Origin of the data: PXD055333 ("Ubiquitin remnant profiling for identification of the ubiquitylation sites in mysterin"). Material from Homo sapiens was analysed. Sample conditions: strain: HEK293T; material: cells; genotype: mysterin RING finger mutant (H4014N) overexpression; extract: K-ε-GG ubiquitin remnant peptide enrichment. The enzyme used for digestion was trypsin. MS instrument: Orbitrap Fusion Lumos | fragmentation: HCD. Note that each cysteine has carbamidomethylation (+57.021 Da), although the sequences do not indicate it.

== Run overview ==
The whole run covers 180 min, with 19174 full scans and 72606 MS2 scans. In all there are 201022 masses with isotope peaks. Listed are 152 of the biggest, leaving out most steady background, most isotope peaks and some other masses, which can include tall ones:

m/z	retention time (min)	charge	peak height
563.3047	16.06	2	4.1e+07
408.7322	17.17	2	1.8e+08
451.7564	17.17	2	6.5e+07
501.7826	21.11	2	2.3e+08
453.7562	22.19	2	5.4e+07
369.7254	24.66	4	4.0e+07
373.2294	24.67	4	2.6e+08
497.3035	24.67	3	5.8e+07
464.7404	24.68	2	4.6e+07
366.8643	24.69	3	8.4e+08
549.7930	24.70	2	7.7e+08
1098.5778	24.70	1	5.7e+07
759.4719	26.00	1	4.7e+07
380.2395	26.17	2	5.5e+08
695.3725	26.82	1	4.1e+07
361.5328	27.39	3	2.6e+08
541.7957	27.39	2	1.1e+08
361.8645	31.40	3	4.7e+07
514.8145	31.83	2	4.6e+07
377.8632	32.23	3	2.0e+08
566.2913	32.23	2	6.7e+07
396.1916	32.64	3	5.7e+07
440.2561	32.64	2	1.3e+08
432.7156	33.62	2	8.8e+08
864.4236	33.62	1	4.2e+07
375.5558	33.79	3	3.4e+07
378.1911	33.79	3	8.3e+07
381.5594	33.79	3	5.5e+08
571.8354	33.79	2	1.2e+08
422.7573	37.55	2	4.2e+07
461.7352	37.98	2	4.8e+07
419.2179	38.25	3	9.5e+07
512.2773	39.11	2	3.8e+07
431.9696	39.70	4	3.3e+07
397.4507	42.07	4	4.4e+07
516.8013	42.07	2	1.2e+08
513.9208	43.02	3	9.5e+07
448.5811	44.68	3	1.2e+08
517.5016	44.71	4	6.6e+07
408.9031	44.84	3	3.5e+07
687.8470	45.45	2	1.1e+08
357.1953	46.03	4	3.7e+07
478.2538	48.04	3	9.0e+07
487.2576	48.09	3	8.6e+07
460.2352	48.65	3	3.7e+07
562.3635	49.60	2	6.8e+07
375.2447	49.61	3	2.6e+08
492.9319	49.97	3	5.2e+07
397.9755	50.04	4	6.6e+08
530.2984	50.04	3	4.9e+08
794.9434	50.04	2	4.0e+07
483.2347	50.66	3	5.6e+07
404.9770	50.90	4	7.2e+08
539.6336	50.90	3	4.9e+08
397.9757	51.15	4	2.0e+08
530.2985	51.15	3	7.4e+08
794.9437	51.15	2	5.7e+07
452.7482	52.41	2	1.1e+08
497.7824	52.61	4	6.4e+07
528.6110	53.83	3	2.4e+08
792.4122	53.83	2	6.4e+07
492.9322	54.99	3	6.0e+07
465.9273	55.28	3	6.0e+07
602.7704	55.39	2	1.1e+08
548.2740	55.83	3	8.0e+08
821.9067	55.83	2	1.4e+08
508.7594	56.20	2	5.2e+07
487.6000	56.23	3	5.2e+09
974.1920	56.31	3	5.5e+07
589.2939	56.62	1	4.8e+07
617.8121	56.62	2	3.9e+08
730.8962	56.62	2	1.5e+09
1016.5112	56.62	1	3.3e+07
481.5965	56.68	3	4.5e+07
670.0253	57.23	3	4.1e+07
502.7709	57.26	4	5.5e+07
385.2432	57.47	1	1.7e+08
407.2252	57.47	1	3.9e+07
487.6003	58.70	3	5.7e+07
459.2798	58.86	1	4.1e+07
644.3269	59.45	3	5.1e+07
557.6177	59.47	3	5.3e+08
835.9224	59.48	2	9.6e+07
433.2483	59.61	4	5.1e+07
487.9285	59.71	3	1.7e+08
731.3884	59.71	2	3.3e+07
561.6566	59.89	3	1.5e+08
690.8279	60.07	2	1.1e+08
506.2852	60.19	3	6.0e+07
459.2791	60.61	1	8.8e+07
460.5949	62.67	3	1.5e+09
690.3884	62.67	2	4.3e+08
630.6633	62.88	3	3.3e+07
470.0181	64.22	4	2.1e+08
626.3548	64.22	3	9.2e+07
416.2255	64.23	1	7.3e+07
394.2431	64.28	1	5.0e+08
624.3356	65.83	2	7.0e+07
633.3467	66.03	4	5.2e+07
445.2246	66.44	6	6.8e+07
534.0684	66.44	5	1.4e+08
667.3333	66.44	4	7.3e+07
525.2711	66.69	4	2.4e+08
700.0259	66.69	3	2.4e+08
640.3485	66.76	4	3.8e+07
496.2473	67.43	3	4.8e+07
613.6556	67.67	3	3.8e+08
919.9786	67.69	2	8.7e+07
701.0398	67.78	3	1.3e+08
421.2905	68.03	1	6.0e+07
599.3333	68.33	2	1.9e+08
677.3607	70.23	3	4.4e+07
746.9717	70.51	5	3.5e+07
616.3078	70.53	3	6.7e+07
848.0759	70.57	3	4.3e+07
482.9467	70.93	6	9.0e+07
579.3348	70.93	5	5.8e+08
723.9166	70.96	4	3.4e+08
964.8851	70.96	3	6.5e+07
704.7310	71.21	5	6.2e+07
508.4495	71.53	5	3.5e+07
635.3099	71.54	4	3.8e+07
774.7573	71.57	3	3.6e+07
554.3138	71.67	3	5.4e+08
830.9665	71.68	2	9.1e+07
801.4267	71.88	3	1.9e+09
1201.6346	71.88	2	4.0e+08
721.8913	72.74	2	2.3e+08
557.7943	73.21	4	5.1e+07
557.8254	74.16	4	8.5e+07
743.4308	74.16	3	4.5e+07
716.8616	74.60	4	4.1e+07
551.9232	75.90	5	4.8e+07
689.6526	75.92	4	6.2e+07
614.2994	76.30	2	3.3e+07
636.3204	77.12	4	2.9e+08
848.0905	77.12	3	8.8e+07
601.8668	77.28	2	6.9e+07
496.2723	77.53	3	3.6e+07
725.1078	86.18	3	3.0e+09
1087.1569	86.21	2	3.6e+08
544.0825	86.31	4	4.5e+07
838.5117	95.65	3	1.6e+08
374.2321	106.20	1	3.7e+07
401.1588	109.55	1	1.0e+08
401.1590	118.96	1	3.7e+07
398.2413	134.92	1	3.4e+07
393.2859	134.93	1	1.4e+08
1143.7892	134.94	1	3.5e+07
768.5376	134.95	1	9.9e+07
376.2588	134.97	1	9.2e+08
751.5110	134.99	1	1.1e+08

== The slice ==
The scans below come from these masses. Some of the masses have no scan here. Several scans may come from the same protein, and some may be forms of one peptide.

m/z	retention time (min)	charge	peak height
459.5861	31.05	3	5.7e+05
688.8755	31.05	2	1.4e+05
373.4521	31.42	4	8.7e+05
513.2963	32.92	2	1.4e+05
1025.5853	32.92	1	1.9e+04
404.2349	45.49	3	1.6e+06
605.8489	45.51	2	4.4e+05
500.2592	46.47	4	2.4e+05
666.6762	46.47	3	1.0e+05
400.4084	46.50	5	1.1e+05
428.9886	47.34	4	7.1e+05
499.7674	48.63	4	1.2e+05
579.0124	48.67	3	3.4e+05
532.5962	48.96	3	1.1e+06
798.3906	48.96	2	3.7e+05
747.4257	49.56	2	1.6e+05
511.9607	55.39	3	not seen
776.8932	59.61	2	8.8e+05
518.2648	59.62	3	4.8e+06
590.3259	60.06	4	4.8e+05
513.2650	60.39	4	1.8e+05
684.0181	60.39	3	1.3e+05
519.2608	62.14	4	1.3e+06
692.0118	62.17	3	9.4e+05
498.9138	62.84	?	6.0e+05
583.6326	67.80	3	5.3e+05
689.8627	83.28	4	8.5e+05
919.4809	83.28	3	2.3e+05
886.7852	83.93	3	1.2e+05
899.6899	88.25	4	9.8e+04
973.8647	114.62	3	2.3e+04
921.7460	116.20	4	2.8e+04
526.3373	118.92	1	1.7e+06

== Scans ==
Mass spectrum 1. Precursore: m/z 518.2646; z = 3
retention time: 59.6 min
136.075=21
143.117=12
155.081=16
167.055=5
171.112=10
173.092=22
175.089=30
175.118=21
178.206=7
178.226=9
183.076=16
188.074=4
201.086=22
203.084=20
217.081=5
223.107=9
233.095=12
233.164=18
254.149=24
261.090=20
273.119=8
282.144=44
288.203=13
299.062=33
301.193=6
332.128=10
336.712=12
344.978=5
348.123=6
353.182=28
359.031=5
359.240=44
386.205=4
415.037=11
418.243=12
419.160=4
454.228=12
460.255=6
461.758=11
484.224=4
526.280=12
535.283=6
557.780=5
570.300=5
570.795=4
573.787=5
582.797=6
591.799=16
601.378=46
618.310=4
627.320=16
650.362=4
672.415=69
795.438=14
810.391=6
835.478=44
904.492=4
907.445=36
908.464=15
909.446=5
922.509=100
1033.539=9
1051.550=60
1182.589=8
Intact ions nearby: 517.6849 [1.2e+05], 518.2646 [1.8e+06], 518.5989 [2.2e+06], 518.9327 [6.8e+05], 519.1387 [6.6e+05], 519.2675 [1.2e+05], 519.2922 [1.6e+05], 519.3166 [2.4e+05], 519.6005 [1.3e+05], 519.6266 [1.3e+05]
Peak labels: y1 +R = 175.118 | y2 +L = 288.203 | y3 +A = 359.240 | y4 +K(+114.04) = 601.378 | y4++ = 301.193 | y5 +A = 672.415 | y5++ = 336.712 | y6 +Y = 835.478 | y6++ = 418.243 | y7 +S = 922.509 | y7++ = 461.758 | y8 +E = 1051.550 | y8++ = 526.280 | y9 +M = 1182.589 | y9++ = 591.799 | y10++ +A = 627.320 | b2 +EA = 201.086 | y7-H2O = 904.492 | y8-H2O = 1033.539 | y9-H2O++ = 582.797 | y10-H2O++ = 618.310 | b2-H2O = 183.076 | b3-H2O = 282.144 | b4-H2O = 353.182 | b5-H2O = 484.224 | a2 = 173.092 | int(AV-CO) = 143.117 | int(AV) = 171.112 | int(AM-CO) = 175.089 | int(AM) = 203.084 | int(ES) = 217.081 | int(ME-CO) = 233.095 | int(ME) = 261.090 | int(AME) = 332.128 | int(MES) = 348.123 | int(AMES) = 419.160 | immonium Y = 136.075
Top candidate: EAVAMESYAK(+114.04)ALR
How sure: 0.99
Other candidates: none found
Protein: T-complex protein 1 subunit beta (CCT2, P78371)

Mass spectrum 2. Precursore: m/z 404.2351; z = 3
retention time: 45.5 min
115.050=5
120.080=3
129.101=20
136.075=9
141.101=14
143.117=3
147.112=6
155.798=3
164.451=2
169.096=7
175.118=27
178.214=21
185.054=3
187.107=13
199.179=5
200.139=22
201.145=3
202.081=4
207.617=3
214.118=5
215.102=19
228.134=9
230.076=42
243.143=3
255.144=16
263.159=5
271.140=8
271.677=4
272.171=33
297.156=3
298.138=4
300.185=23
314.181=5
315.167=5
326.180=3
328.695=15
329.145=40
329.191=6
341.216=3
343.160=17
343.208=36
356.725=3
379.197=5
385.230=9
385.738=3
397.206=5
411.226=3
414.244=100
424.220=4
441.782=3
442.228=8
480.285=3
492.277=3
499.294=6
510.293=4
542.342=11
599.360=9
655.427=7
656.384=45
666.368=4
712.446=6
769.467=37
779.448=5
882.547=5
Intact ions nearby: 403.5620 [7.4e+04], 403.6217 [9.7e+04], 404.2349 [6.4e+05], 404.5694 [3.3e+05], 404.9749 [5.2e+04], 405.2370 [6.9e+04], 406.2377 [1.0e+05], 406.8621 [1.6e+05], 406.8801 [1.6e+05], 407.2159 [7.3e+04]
Peak labels: y1 +R = 175.118 | y2 +P = 272.171 | y3 +A = 343.208 | y4 +A = 414.244 | y5 +K(+114.04) = 656.384 | y5++ = 328.695 | y6 +I = 769.467 | y7 +I = 882.547 | y7++ = 441.782 | b2 +VD = 215.102 | b3 +N = 329.145 | b4 +I = 442.228 | y2-NH3 = 255.144 | y3-NH3 = 326.180 | b4-H2O = 424.220 | b6-H2O = 779.448 | a2 = 187.107 | int(AP-CO) = 141.101 | int(AP) = 169.096 | int(NI-CO) = 200.139 | int(DN-CO) = 202.081 | int(NI) = 228.134 | int(DN) = 230.076 | int(K(+114.04)A) = 314.181 | int(NII) = 341.216 | int(DNI) = 343.160
Top candidate: VDNIIK(+114.04)AAPR
How sure: 0.99
Other candidates: none found
Protein: T-complex protein 1 subunit beta (CCT2, P78371)

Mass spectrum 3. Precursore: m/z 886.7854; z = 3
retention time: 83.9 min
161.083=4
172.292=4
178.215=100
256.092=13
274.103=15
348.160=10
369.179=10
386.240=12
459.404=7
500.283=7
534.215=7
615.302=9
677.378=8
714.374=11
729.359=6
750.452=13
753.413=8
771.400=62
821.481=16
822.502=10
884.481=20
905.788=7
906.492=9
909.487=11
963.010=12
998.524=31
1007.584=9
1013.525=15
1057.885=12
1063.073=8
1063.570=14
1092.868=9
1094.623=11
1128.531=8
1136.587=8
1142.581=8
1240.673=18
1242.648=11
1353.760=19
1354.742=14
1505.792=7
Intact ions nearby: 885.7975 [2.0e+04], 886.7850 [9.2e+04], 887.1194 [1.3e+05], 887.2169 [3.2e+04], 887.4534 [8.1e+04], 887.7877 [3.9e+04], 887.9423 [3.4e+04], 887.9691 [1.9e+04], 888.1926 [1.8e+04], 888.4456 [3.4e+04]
Peak labels: y4 = 386.240 | y5 +N = 500.283 | y6 +D = 615.302 | y7 +V = 714.374 | y8 +G = 771.400 | y9 +I = 884.481 | y10 +N = 998.524 | y11 +K(+114.04) = 1240.673 | y12 +L = 1353.760 | y12++ = 677.378 | y18++ = 963.010 | y19++ +T = 1013.525 | y20++ +V = 1063.073 | y21++ +M(+15.99) = 1136.587 | b3 +DAS = 274.103 | b5 +LM(+15.99) = 534.215 | b3-H2O = 256.092 | b4-H2O = 369.179 | b21-NH3++ = 1128.531 | int(SLM(+15.99)) = 348.160 | y20++ iso1 = 1063.570
Top candidate: DASLM(+15.99)VTNDGATILK(+114.04)NIGVDNPAAK
How sure: 0.99
Other candidates: none found
Protein: T-complex protein 1 subunit beta (CCT2, P78371)

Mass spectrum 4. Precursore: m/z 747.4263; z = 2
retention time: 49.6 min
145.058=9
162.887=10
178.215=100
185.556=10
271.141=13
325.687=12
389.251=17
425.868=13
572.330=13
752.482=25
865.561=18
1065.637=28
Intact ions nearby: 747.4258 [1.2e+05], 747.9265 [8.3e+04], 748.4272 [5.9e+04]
Peak labels: y2 +K(+114.04)K = 389.251 | y5 +HII = 752.482 | y6 +I = 865.561 | y8 +EA = 1065.637 | b2 +GS = 145.058
Top candidate: GSGNLEAIHIIK(+114.04)K
How sure: 0.80
Other candidates: GSGNLEAIHIIKK(+114.04) (0.10)
Protein: T-complex protein 1 subunit beta (CCT2, P78371)

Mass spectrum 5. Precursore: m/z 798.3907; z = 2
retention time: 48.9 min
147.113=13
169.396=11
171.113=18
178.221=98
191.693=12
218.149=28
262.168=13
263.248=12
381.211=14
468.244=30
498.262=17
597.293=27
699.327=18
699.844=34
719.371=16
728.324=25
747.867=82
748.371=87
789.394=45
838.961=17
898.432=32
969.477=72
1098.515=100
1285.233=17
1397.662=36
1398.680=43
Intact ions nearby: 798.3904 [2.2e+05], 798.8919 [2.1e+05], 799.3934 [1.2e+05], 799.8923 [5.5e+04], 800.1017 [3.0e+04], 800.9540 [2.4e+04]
Peak labels: y1 +K = 147.113 | y2 +A = 218.149 | y3 +Y = 381.211 | y4 +S = 468.244 | y5 +E = 597.293 | y6 +M = 728.324 | y8 +VA = 898.432 | y9 +A = 969.477 | y10 +E = 1098.515 | y12 +GK(+114.04) = 1397.662 | y12++ = 699.327 | y13++ +P = 747.867 | b4 = 498.262 | a2 = 171.113 | precursor-H2O++ = 789.394 | y13++ iso1 = 748.371
Top candidate: TPGK(+114.04)EAVAMESYAK
How sure: 0.99
Other candidates: none found
Protein: T-complex protein 1 subunit beta (CCT2, P78371)

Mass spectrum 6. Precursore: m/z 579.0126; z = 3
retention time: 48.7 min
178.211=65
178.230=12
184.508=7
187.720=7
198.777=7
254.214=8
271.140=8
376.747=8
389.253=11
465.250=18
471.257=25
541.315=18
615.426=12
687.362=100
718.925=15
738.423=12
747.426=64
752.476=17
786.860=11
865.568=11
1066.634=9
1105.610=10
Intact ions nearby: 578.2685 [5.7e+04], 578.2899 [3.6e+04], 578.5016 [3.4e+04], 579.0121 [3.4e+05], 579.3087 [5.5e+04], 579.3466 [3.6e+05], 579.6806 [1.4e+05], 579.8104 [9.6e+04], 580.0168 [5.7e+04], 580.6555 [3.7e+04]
Peak labels: y2 +K(+114.04)K = 389.253 | y4 +II = 615.426 | y5 +H = 752.476 | y5++ = 376.747 | y6 +I = 865.568 | y12++ = 718.925 | y13++ +G = 747.426 | y13-H2O++ = 738.423
Top candidate: LKGSGNLEAIHIIK(+114.04)K
How sure: 0.80
Other candidates: LKGSGNLEAIHIIKK(+114.04) (0.10)
Protein: T-complex protein 1 subunit beta (CCT2, P78371)

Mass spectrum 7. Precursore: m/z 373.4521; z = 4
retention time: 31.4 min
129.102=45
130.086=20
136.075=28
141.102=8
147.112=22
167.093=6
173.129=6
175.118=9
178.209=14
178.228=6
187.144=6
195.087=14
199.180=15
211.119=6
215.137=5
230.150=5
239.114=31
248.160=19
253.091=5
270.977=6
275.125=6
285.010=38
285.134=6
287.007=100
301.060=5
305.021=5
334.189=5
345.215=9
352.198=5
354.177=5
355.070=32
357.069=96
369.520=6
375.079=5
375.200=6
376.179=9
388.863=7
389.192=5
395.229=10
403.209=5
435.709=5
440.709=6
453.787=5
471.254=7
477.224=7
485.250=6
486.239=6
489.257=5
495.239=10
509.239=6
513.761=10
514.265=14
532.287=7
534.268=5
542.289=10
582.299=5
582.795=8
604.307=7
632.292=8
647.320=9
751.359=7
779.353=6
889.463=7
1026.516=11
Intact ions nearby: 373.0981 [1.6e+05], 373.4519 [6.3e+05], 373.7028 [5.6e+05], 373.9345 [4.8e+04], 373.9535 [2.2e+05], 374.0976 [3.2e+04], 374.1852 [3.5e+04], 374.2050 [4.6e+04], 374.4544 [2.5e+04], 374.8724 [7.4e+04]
Peak labels: y1 +K = 147.112 | y2 +T = 248.160 | y3 +F = 395.229 | y4 +H = 532.287 | y5 +D = 647.320 | y6 +K(+114.04) = 889.463 | y7 +H = 1026.516 | y7++ = 513.761 | y8++ +H = 582.299 | y1-H2O = 129.102 | y1-NH3 = 130.086 | y2-H2O = 230.150 | b7-H2O++ = 471.254 | a2 = 199.180
Top candidate: LLTHHK(+114.04)DHFTK
How sure: 0.99
Other candidates: none found
Protein: T-complex protein 1 subunit beta (CCT2, P78371)

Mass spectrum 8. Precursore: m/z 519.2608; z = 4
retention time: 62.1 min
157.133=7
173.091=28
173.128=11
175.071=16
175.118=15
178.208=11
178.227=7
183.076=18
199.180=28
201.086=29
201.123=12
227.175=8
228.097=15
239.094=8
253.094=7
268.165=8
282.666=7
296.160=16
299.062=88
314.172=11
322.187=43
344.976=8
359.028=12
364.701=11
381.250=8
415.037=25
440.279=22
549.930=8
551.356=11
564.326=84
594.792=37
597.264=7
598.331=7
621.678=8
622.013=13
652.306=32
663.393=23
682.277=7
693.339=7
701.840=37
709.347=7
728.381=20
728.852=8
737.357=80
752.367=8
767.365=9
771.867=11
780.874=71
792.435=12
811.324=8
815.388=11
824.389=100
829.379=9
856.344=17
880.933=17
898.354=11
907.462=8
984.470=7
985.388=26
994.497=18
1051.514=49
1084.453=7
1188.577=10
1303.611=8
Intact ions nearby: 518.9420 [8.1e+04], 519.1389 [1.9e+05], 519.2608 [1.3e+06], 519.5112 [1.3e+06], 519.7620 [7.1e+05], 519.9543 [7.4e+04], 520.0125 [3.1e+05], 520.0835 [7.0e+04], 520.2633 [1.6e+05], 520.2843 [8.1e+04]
Peak labels: y1 +R = 175.118 | y2 +F = 322.187 | y3 +K(+114.04) = 564.326 | y3++ = 282.666 | y4 +V = 663.393 | y5 +E = 792.435 | y6 +D = 907.462 | y7 +S = 994.497 | y8 +G = 1051.514 | y9 +H = 1188.577 | y9++ = 594.792 | y10 +D = 1303.611 | y10++ = 652.306 | y11++ +V = 701.840 | y12++ +A = 737.357 | y13++ +S = 780.874 | y14++ +S = 824.389 | y14+++ = 549.930 | y15++ +L = 880.933 | b2 +EA = 201.086 | b3 +L = 314.172 | y12-NH3++ = 728.852 | y13-H2O++ = 771.867 | y14-H2O++ = 815.388 | b2-H2O = 183.076 | b3-H2O = 296.160 | a2 = 173.091 | int(LS-CO) = 173.128 | int(SS) = 175.071 | int(LL-CO) = 199.180 | int(LS) = 201.123 | int(LL) = 227.175 | int(DH) = 253.094
Top candidate: EALLSSAVDHGSDEVK(+114.04)FR
How sure: 0.99
Other candidates: none found
Protein: T-complex protein 1 subunit beta (CCT2, P78371)

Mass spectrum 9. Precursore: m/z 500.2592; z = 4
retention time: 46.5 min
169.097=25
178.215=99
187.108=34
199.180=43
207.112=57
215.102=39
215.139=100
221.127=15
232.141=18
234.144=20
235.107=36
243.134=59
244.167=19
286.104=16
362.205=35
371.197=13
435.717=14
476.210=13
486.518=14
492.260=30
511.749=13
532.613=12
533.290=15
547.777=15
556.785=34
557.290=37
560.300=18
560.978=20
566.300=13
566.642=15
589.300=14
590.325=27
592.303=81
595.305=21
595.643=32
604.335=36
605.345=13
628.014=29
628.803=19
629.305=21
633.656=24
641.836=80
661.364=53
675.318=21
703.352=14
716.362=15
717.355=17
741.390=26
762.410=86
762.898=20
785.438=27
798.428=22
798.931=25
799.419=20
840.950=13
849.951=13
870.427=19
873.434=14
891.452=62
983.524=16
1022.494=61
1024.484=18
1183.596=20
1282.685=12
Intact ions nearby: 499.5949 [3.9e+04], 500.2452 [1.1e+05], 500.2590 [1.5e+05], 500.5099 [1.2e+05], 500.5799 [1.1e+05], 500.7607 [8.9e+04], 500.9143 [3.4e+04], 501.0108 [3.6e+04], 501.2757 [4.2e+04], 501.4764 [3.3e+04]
Peak labels: y4 = 533.290 | y5 +A = 604.335 | y6 +H = 741.390 | y6++ = 371.197 | y7 +E = 870.427 | y7++ = 435.717 | y8 +I = 983.524 | y8++ = 492.260 | y9++ +E = 556.785 | y10 +A = 1183.596 | y10++ = 592.303 | y11 +V = 1282.685 | y11++ = 641.836 | y12++ +K(+114.04) = 762.898 | y13++ +A = 798.428 | y13+++ = 532.613 | y14+++ +T = 566.300 | y15+++ +S = 595.305 | y16+++ +D = 633.656 | b2 +VD = 215.102 | b6 = 716.362 | y9-H2O++ = 547.777 | a2 = 187.108 | y9++ iso1 = 557.290 | y15+++ iso1 = 595.643 | y13++ iso1 = 798.931
Top candidate: VDSTAK(+114.04)VAEIEHAEKEK
How sure: 0.99
Other candidates: none found
Protein: T-complex protein 1 subunit beta (CCT2, P78371)

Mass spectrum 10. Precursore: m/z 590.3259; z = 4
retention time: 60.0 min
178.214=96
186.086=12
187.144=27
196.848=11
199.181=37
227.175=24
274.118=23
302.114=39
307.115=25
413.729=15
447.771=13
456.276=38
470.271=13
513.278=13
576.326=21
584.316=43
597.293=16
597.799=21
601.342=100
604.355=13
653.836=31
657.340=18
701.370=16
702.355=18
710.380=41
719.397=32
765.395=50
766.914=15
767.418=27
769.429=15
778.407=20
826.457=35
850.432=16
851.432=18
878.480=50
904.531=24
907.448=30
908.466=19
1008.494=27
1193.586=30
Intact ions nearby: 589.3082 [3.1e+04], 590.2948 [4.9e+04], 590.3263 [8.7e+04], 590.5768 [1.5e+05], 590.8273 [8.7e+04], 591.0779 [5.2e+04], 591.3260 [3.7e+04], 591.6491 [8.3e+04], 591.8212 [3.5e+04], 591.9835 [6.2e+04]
Peak labels: y5 = 604.355 | y6 +D = 719.397 | y7 +M = 850.432 | y8 +G = 907.448 | y9 +T = 1008.494 | y11 +AN = 1193.586 | y11++ = 597.293 | y12++ +I = 653.836 | y13++ +L = 710.380 | y14++ +I = 766.914 | b4 = 513.278 | b5 +A = 584.316 | b6 +K(+114.04) = 826.457 | b6++ = 413.729 | b7++ +I = 470.271 | y6-H2O = 701.370 | y6-NH3 = 702.355 | y11++ iso1 = 597.799 | y14++ iso1 = 767.418 | y7 iso1 = 851.432
Top candidate: RIENAK(+114.04)ILIANTGMDTDKIK
How sure: 0.99
Other candidates: none found
Protein: T-complex protein 1 subunit beta (CCT2, P78371)

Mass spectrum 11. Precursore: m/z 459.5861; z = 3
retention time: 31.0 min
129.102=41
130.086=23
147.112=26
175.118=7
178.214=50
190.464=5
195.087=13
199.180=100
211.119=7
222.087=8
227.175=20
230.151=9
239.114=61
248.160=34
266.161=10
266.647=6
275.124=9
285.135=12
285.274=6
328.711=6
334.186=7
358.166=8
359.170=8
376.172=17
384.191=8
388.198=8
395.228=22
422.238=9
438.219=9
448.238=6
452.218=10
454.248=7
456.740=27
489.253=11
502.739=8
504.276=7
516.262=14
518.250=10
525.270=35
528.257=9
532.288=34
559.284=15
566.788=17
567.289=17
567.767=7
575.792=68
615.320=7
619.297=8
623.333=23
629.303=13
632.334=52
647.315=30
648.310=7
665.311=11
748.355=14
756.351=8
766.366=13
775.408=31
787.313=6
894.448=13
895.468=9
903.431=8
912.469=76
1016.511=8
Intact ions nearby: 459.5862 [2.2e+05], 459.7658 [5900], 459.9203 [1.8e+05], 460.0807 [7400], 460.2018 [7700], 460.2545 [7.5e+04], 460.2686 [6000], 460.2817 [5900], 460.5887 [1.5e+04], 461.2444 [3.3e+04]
Relative to scan 7, the neutral mass is about 114.04 Da lighter. The peaks in common include scan 7's y1, y2, y3, y4 and y5. Shifted by that mass, divided by the ion's charge: scan 7's y6 to 775.408, y7 to 912.469, y7++ to 456.740, y8++ to 525.270.
Peak labels: y1 +K = 147.112 | y2 +T = 248.160 | y3 +F = 395.228 | y4 +H = 532.288 | y4++ = 266.647 | y5 +D = 647.315 | y6 +K = 775.408 | y7 +H = 912.469 | y7++ = 456.740 | y8++ +H = 525.270 | y9++ +T = 575.792 | y10++ +L = 632.334 | b2 +LL = 227.175 | y1-H2O = 129.102 | y1-NH3 = 130.086 | y2-H2O = 230.151 | y5-H2O = 629.303 | y7-H2O = 894.448 | y8-H2O++ = 516.262 | y9-H2O++ = 566.788 | y10-H2O++ = 623.333 | a2 = 199.180 | int(TH-CO) = 211.119 | int(TH) = 239.114 | int(HK) = 266.161 | int(HH) = 275.124 | int(HF) = 285.135 | int(THH) = 376.172 | int(LTHH) = 489.253 | int(HHKD) = 518.250 | int(KDHF) = 528.257 | y9-H2O++ iso1 = 567.289
Top candidate: LLTHHKDHFTK
How sure: 0.99
Other candidates: none found
Protein: T-complex protein 1 subunit beta (CCT2, P78371)

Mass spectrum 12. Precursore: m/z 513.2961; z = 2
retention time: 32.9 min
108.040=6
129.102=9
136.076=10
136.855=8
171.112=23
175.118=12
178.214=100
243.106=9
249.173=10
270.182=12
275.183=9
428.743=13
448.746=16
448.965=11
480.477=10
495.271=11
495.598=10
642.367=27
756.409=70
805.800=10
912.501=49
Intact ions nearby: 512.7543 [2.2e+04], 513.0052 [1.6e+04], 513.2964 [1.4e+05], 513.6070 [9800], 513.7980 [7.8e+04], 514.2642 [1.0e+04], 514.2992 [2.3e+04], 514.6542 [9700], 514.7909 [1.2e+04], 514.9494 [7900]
Peak labels: y1 +R = 175.118 | y4 +QPK(+114.04) = 642.367 | y5 +N = 756.409 | y7 +GV = 912.501 | b2 +IG = 171.112 | b3 +V = 270.182 | int(NQ) = 243.106
Top candidate: IGVNQPK(+114.04)R
How sure: 0.99
Other candidates: none found
Protein: T-complex protein 1 subunit beta (CCT2, P78371)

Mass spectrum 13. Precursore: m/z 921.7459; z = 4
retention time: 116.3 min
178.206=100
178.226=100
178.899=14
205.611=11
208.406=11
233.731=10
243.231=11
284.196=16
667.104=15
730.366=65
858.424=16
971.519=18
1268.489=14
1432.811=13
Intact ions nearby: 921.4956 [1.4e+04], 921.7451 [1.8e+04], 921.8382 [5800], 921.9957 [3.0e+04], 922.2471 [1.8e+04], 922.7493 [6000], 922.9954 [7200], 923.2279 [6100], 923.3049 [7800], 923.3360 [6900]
Peak labels: y6 = 730.366 | y7 +Q = 858.424 | y8 +L = 971.519 | b3 +GLL = 284.196
Top candidate: GLLPEPNPVQIMK(+114.04)SLNNPAMLQVLLQPQLCGR with an M+1 precursor
How sure: 0.55
Other candidates: none found
Protein: Ribonucleoprotein PTB-binding 2 (RAVER2, Q9HCJ3), if the peptide is right

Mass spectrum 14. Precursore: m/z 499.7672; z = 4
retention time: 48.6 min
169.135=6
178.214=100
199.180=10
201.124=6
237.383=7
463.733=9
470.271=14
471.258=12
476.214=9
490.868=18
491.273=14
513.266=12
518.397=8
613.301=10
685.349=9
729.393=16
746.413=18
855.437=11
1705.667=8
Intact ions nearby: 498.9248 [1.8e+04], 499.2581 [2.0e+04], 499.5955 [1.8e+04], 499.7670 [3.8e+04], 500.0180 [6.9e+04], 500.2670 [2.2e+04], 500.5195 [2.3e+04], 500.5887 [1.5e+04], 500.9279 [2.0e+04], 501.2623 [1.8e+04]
Peak labels: y5 = 613.301 | y7 +EI = 855.437 | y8++ +A = 463.733 | y9++ +V = 513.266 | b4 = 470.271 | b7 +STA = 729.393
Top candidate: VRVDSTAK(+114.04)VAEIEHAEK
How sure: 0.90
Other candidates: none found
Protein: T-complex protein 1 subunit beta (CCT2, P78371)

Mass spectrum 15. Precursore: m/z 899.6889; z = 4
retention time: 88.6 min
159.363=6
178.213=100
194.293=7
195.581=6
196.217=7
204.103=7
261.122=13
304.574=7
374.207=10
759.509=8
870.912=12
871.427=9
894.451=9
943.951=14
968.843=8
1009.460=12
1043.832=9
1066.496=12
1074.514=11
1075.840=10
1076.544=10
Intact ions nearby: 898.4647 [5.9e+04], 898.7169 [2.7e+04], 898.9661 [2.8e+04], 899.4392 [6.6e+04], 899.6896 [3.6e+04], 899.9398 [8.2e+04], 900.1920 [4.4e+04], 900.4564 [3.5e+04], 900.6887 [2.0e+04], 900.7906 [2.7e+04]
Peak labels: y17++ = 943.951 | y18++ +M = 1009.460 | y28+++ = 1074.514 | b2 +YP = 261.122 | b3 +I = 374.207 | b9-NH3 = 1076.544
Top candidate: YPIPPPDAK(+114.04)ELELMFGCQVEGDAAETPPRPR with an M+1 precursor
How sure: 0.60
Other candidates: none found
Protein: Dual specificity mitogen-activated protein kinase kinase 1 (MAP2K1, Q02750), if the peptide is right

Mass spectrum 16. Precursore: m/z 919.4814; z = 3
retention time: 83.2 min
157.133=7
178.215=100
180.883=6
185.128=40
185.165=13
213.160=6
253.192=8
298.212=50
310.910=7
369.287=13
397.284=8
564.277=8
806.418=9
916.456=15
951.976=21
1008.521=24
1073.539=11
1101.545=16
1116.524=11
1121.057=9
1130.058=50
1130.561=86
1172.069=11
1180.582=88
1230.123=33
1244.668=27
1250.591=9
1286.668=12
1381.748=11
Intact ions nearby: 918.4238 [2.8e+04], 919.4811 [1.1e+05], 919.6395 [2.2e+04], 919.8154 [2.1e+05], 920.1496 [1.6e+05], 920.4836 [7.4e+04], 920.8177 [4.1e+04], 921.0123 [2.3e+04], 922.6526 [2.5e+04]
Peak labels: y5 = 564.277 | y6 +K(+114.04) = 806.418 | y10 = 1244.668 | y11 +H = 1381.748 | y15++ = 916.456 | y16++ +A = 951.976 | y17++ +I = 1008.521 | y19++ +GE = 1101.545 | y20++ +G = 1130.058 | y21++ +T = 1180.582 | y22++ +V = 1230.123 | y23++ +L = 1286.668 | b2 +LA = 185.128 | b3 +L = 298.212 | b4 +V = 397.284 | y20-H2O++ = 1121.057 | y21-NH3++ = 1172.069 | a2 = 157.133 | a4 = 369.287 | int(LV-CO) = 185.165 | int(LV) = 213.160 | y20++ iso1 = 1130.561
Top candidate: LALVTGGEIASTFDHPELVK(+114.04)LGSCK
How sure: 0.85
Other candidates: LALVTGGEIASTFDHPELVKLGSCK(+114.04) (0.10)
Protein: T-complex protein 1 subunit beta (CCT2, P78371)

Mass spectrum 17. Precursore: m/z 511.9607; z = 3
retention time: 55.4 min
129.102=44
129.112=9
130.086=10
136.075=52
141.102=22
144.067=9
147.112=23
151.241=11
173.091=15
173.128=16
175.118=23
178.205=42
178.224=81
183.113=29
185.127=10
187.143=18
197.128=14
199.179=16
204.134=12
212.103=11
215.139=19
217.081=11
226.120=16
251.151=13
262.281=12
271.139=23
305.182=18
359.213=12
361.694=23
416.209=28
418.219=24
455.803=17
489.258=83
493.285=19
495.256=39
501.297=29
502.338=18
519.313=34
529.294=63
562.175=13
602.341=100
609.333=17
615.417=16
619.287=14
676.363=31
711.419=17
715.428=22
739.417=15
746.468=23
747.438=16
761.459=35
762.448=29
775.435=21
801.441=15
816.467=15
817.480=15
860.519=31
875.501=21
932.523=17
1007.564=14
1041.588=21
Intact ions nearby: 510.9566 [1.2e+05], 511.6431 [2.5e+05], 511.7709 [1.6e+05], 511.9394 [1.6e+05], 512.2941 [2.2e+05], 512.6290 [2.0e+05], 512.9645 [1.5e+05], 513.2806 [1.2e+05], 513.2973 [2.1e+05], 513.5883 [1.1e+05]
Peak labels: y1 +R = 175.118 | y3 +GW = 418.219 | y4 +A = 489.258 | y5 +I = 602.341 | y6 +I = 715.428 | y7 +T = 816.467 | y9 +PQ = 1041.588 | b3 +K(+114.04)IH = 493.285 | b7 = 932.523 | b6-H2O = 801.441 | immonium R = 129.112
Top candidate: K(+114.04)IHPQTIIAGWR
How sure: 0.99
Other candidates: none found
Protein: T-complex protein 1 subunit beta (CCT2, P78371)

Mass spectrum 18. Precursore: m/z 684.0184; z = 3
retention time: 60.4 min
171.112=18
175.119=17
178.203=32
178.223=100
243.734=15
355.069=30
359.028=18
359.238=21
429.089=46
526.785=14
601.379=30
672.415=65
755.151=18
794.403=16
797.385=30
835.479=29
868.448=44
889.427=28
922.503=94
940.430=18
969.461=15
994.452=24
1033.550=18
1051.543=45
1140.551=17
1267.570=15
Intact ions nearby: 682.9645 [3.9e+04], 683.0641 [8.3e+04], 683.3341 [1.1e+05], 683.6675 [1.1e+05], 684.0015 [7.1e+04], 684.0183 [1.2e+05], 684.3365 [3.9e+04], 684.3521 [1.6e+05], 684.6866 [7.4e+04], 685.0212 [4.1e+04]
Against scan 5, the neutral mass is about 454.27 Da heavier. Moved by the same mass: that scan's y1 to 601.379 (y4 here), y2 to 672.415 (y5 here), y3 to 835.479 (y6 here), y4 to 922.503 (y7 here), y5 to 1051.543 (y8 here).
Peak labels: y1 +R = 175.119 | y3 +AL = 359.238 | y4 +K(+114.04) = 601.379 | y5 +A = 672.415 | y6 +Y = 835.479 | y7 +S = 922.503 | y8 +E = 1051.543 | b8 = 868.448 | y8-H2O = 1033.550 | a2 = 171.112
Top candidate: TPGK(+114.04)EAVAMESYAK(+114.04)ALR
How sure: 0.85
Other candidates: none found
Protein: T-complex protein 1 subunit beta (CCT2, P78371)

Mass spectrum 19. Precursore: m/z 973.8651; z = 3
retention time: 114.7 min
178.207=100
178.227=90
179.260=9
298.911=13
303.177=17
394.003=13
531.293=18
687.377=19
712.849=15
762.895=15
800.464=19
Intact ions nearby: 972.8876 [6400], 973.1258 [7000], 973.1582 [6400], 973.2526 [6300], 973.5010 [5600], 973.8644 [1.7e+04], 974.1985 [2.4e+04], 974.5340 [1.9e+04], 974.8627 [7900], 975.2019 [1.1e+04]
Peak labels: y2 +QR = 303.177 | y4 +LD = 531.293 | y6 +GV = 687.377 | y7 +I = 800.464 | b13++ = 712.849
Top candidate: AVDSPNIK(+114.04)AVDEAVILLQEIGVLDQR
How sure: 0.60
Other candidates: none found
Protein: ATP-dependent RNA helicase DHX30 (DHX30, Q7L2E3), if the peptide is right

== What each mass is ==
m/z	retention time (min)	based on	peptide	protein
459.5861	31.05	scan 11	LLTHHKDHFTK	CCT2
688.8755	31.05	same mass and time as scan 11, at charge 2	LLTHHKDHFTK	CCT2
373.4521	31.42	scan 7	LLTHHK(+114.04)DHFTK	CCT2
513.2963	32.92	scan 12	IGVNQPK(+114.04)R	CCT2
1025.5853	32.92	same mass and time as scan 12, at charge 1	IGVNQPK(+114.04)R	CCT2
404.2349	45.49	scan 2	VDNIIK(+114.04)AAPR	CCT2
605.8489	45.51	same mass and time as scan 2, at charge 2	VDNIIK(+114.04)AAPR	CCT2
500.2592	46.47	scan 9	VDSTAK(+114.04)VAEIEHAEKEK	CCT2
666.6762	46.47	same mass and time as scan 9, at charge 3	VDSTAK(+114.04)VAEIEHAEKEK	CCT2
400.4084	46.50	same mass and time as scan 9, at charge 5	VDSTAK(+114.04)VAEIEHAEKEK	CCT2
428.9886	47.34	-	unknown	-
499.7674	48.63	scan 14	VRVDSTAK(+114.04)VAEIEHAEK	CCT2
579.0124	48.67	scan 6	LKGSGNLEAIHIIK(+114.04)K (site uncertain)	CCT2
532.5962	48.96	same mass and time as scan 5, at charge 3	TPGK(+114.04)EAVAMESYAK	CCT2
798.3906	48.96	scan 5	TPGK(+114.04)EAVAMESYAK	CCT2
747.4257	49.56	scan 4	GSGNLEAIHIIK(+114.04)K (site uncertain)	CCT2
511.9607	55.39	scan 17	K(+114.04)IHPQTIIAGWR	CCT2
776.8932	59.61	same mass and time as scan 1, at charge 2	EAVAMESYAK(+114.04)ALR	CCT2
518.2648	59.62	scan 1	EAVAMESYAK(+114.04)ALR	CCT2
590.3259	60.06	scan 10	RIENAK(+114.04)ILIANTGMDTDKIK	CCT2
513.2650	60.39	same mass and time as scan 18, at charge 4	TPGK(+114.04)EAVAMESYAK(+114.04)ALR	CCT2
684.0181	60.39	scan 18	TPGK(+114.04)EAVAMESYAK(+114.04)ALR	CCT2
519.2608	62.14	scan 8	EALLSSAVDHGSDEVK(+114.04)FR	CCT2
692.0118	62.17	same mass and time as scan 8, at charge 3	EALLSSAVDHGSDEVK(+114.04)FR	CCT2
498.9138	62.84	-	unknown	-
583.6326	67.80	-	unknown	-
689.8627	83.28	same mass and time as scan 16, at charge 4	LALVTGGEIASTFDHPELVK(+114.04)LGSCK (site uncertain)	CCT2
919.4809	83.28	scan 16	LALVTGGEIASTFDHPELVK(+114.04)LGSCK (site uncertain)	CCT2
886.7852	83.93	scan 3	DASLM(+15.99)VTNDGATILK(+114.04)NIGVDNPAAK	CCT2
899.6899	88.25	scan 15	YPIPPPDAK(+114.04)ELELMFGCQVEGDAAETPPRPR with an M+1 precursor (uncertain)	MAP2K1, if the peptide is right
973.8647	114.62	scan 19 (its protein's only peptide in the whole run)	AVDSPNIK(+114.04)AVDEAVILLQEIGVLDQR (uncertain)	DHX30, if the peptide is right (rests on one peptide)
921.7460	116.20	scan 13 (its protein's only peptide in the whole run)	GLLPEPNPVQIMK(+114.04)SLNNPAMLQVLLQPQLCGR with an M+1 precursor (uncertain)	RAVER2, if the peptide is right (rests on one peptide)
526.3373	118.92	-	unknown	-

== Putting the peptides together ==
- Scans 1, 2, 3, 4, 5, 6, 7, 8, 9, 10, 11, 12, 14, 16, 17 and 18: 15 peptides of T-complex protein 1 subunit beta (CCT2, P78371). These scans cover residues 58-82, 120-131, 139-156, 171-181, 190-204, 224-250, 256-274, 323-347, 428-444 and 517-526 of its 535 residues.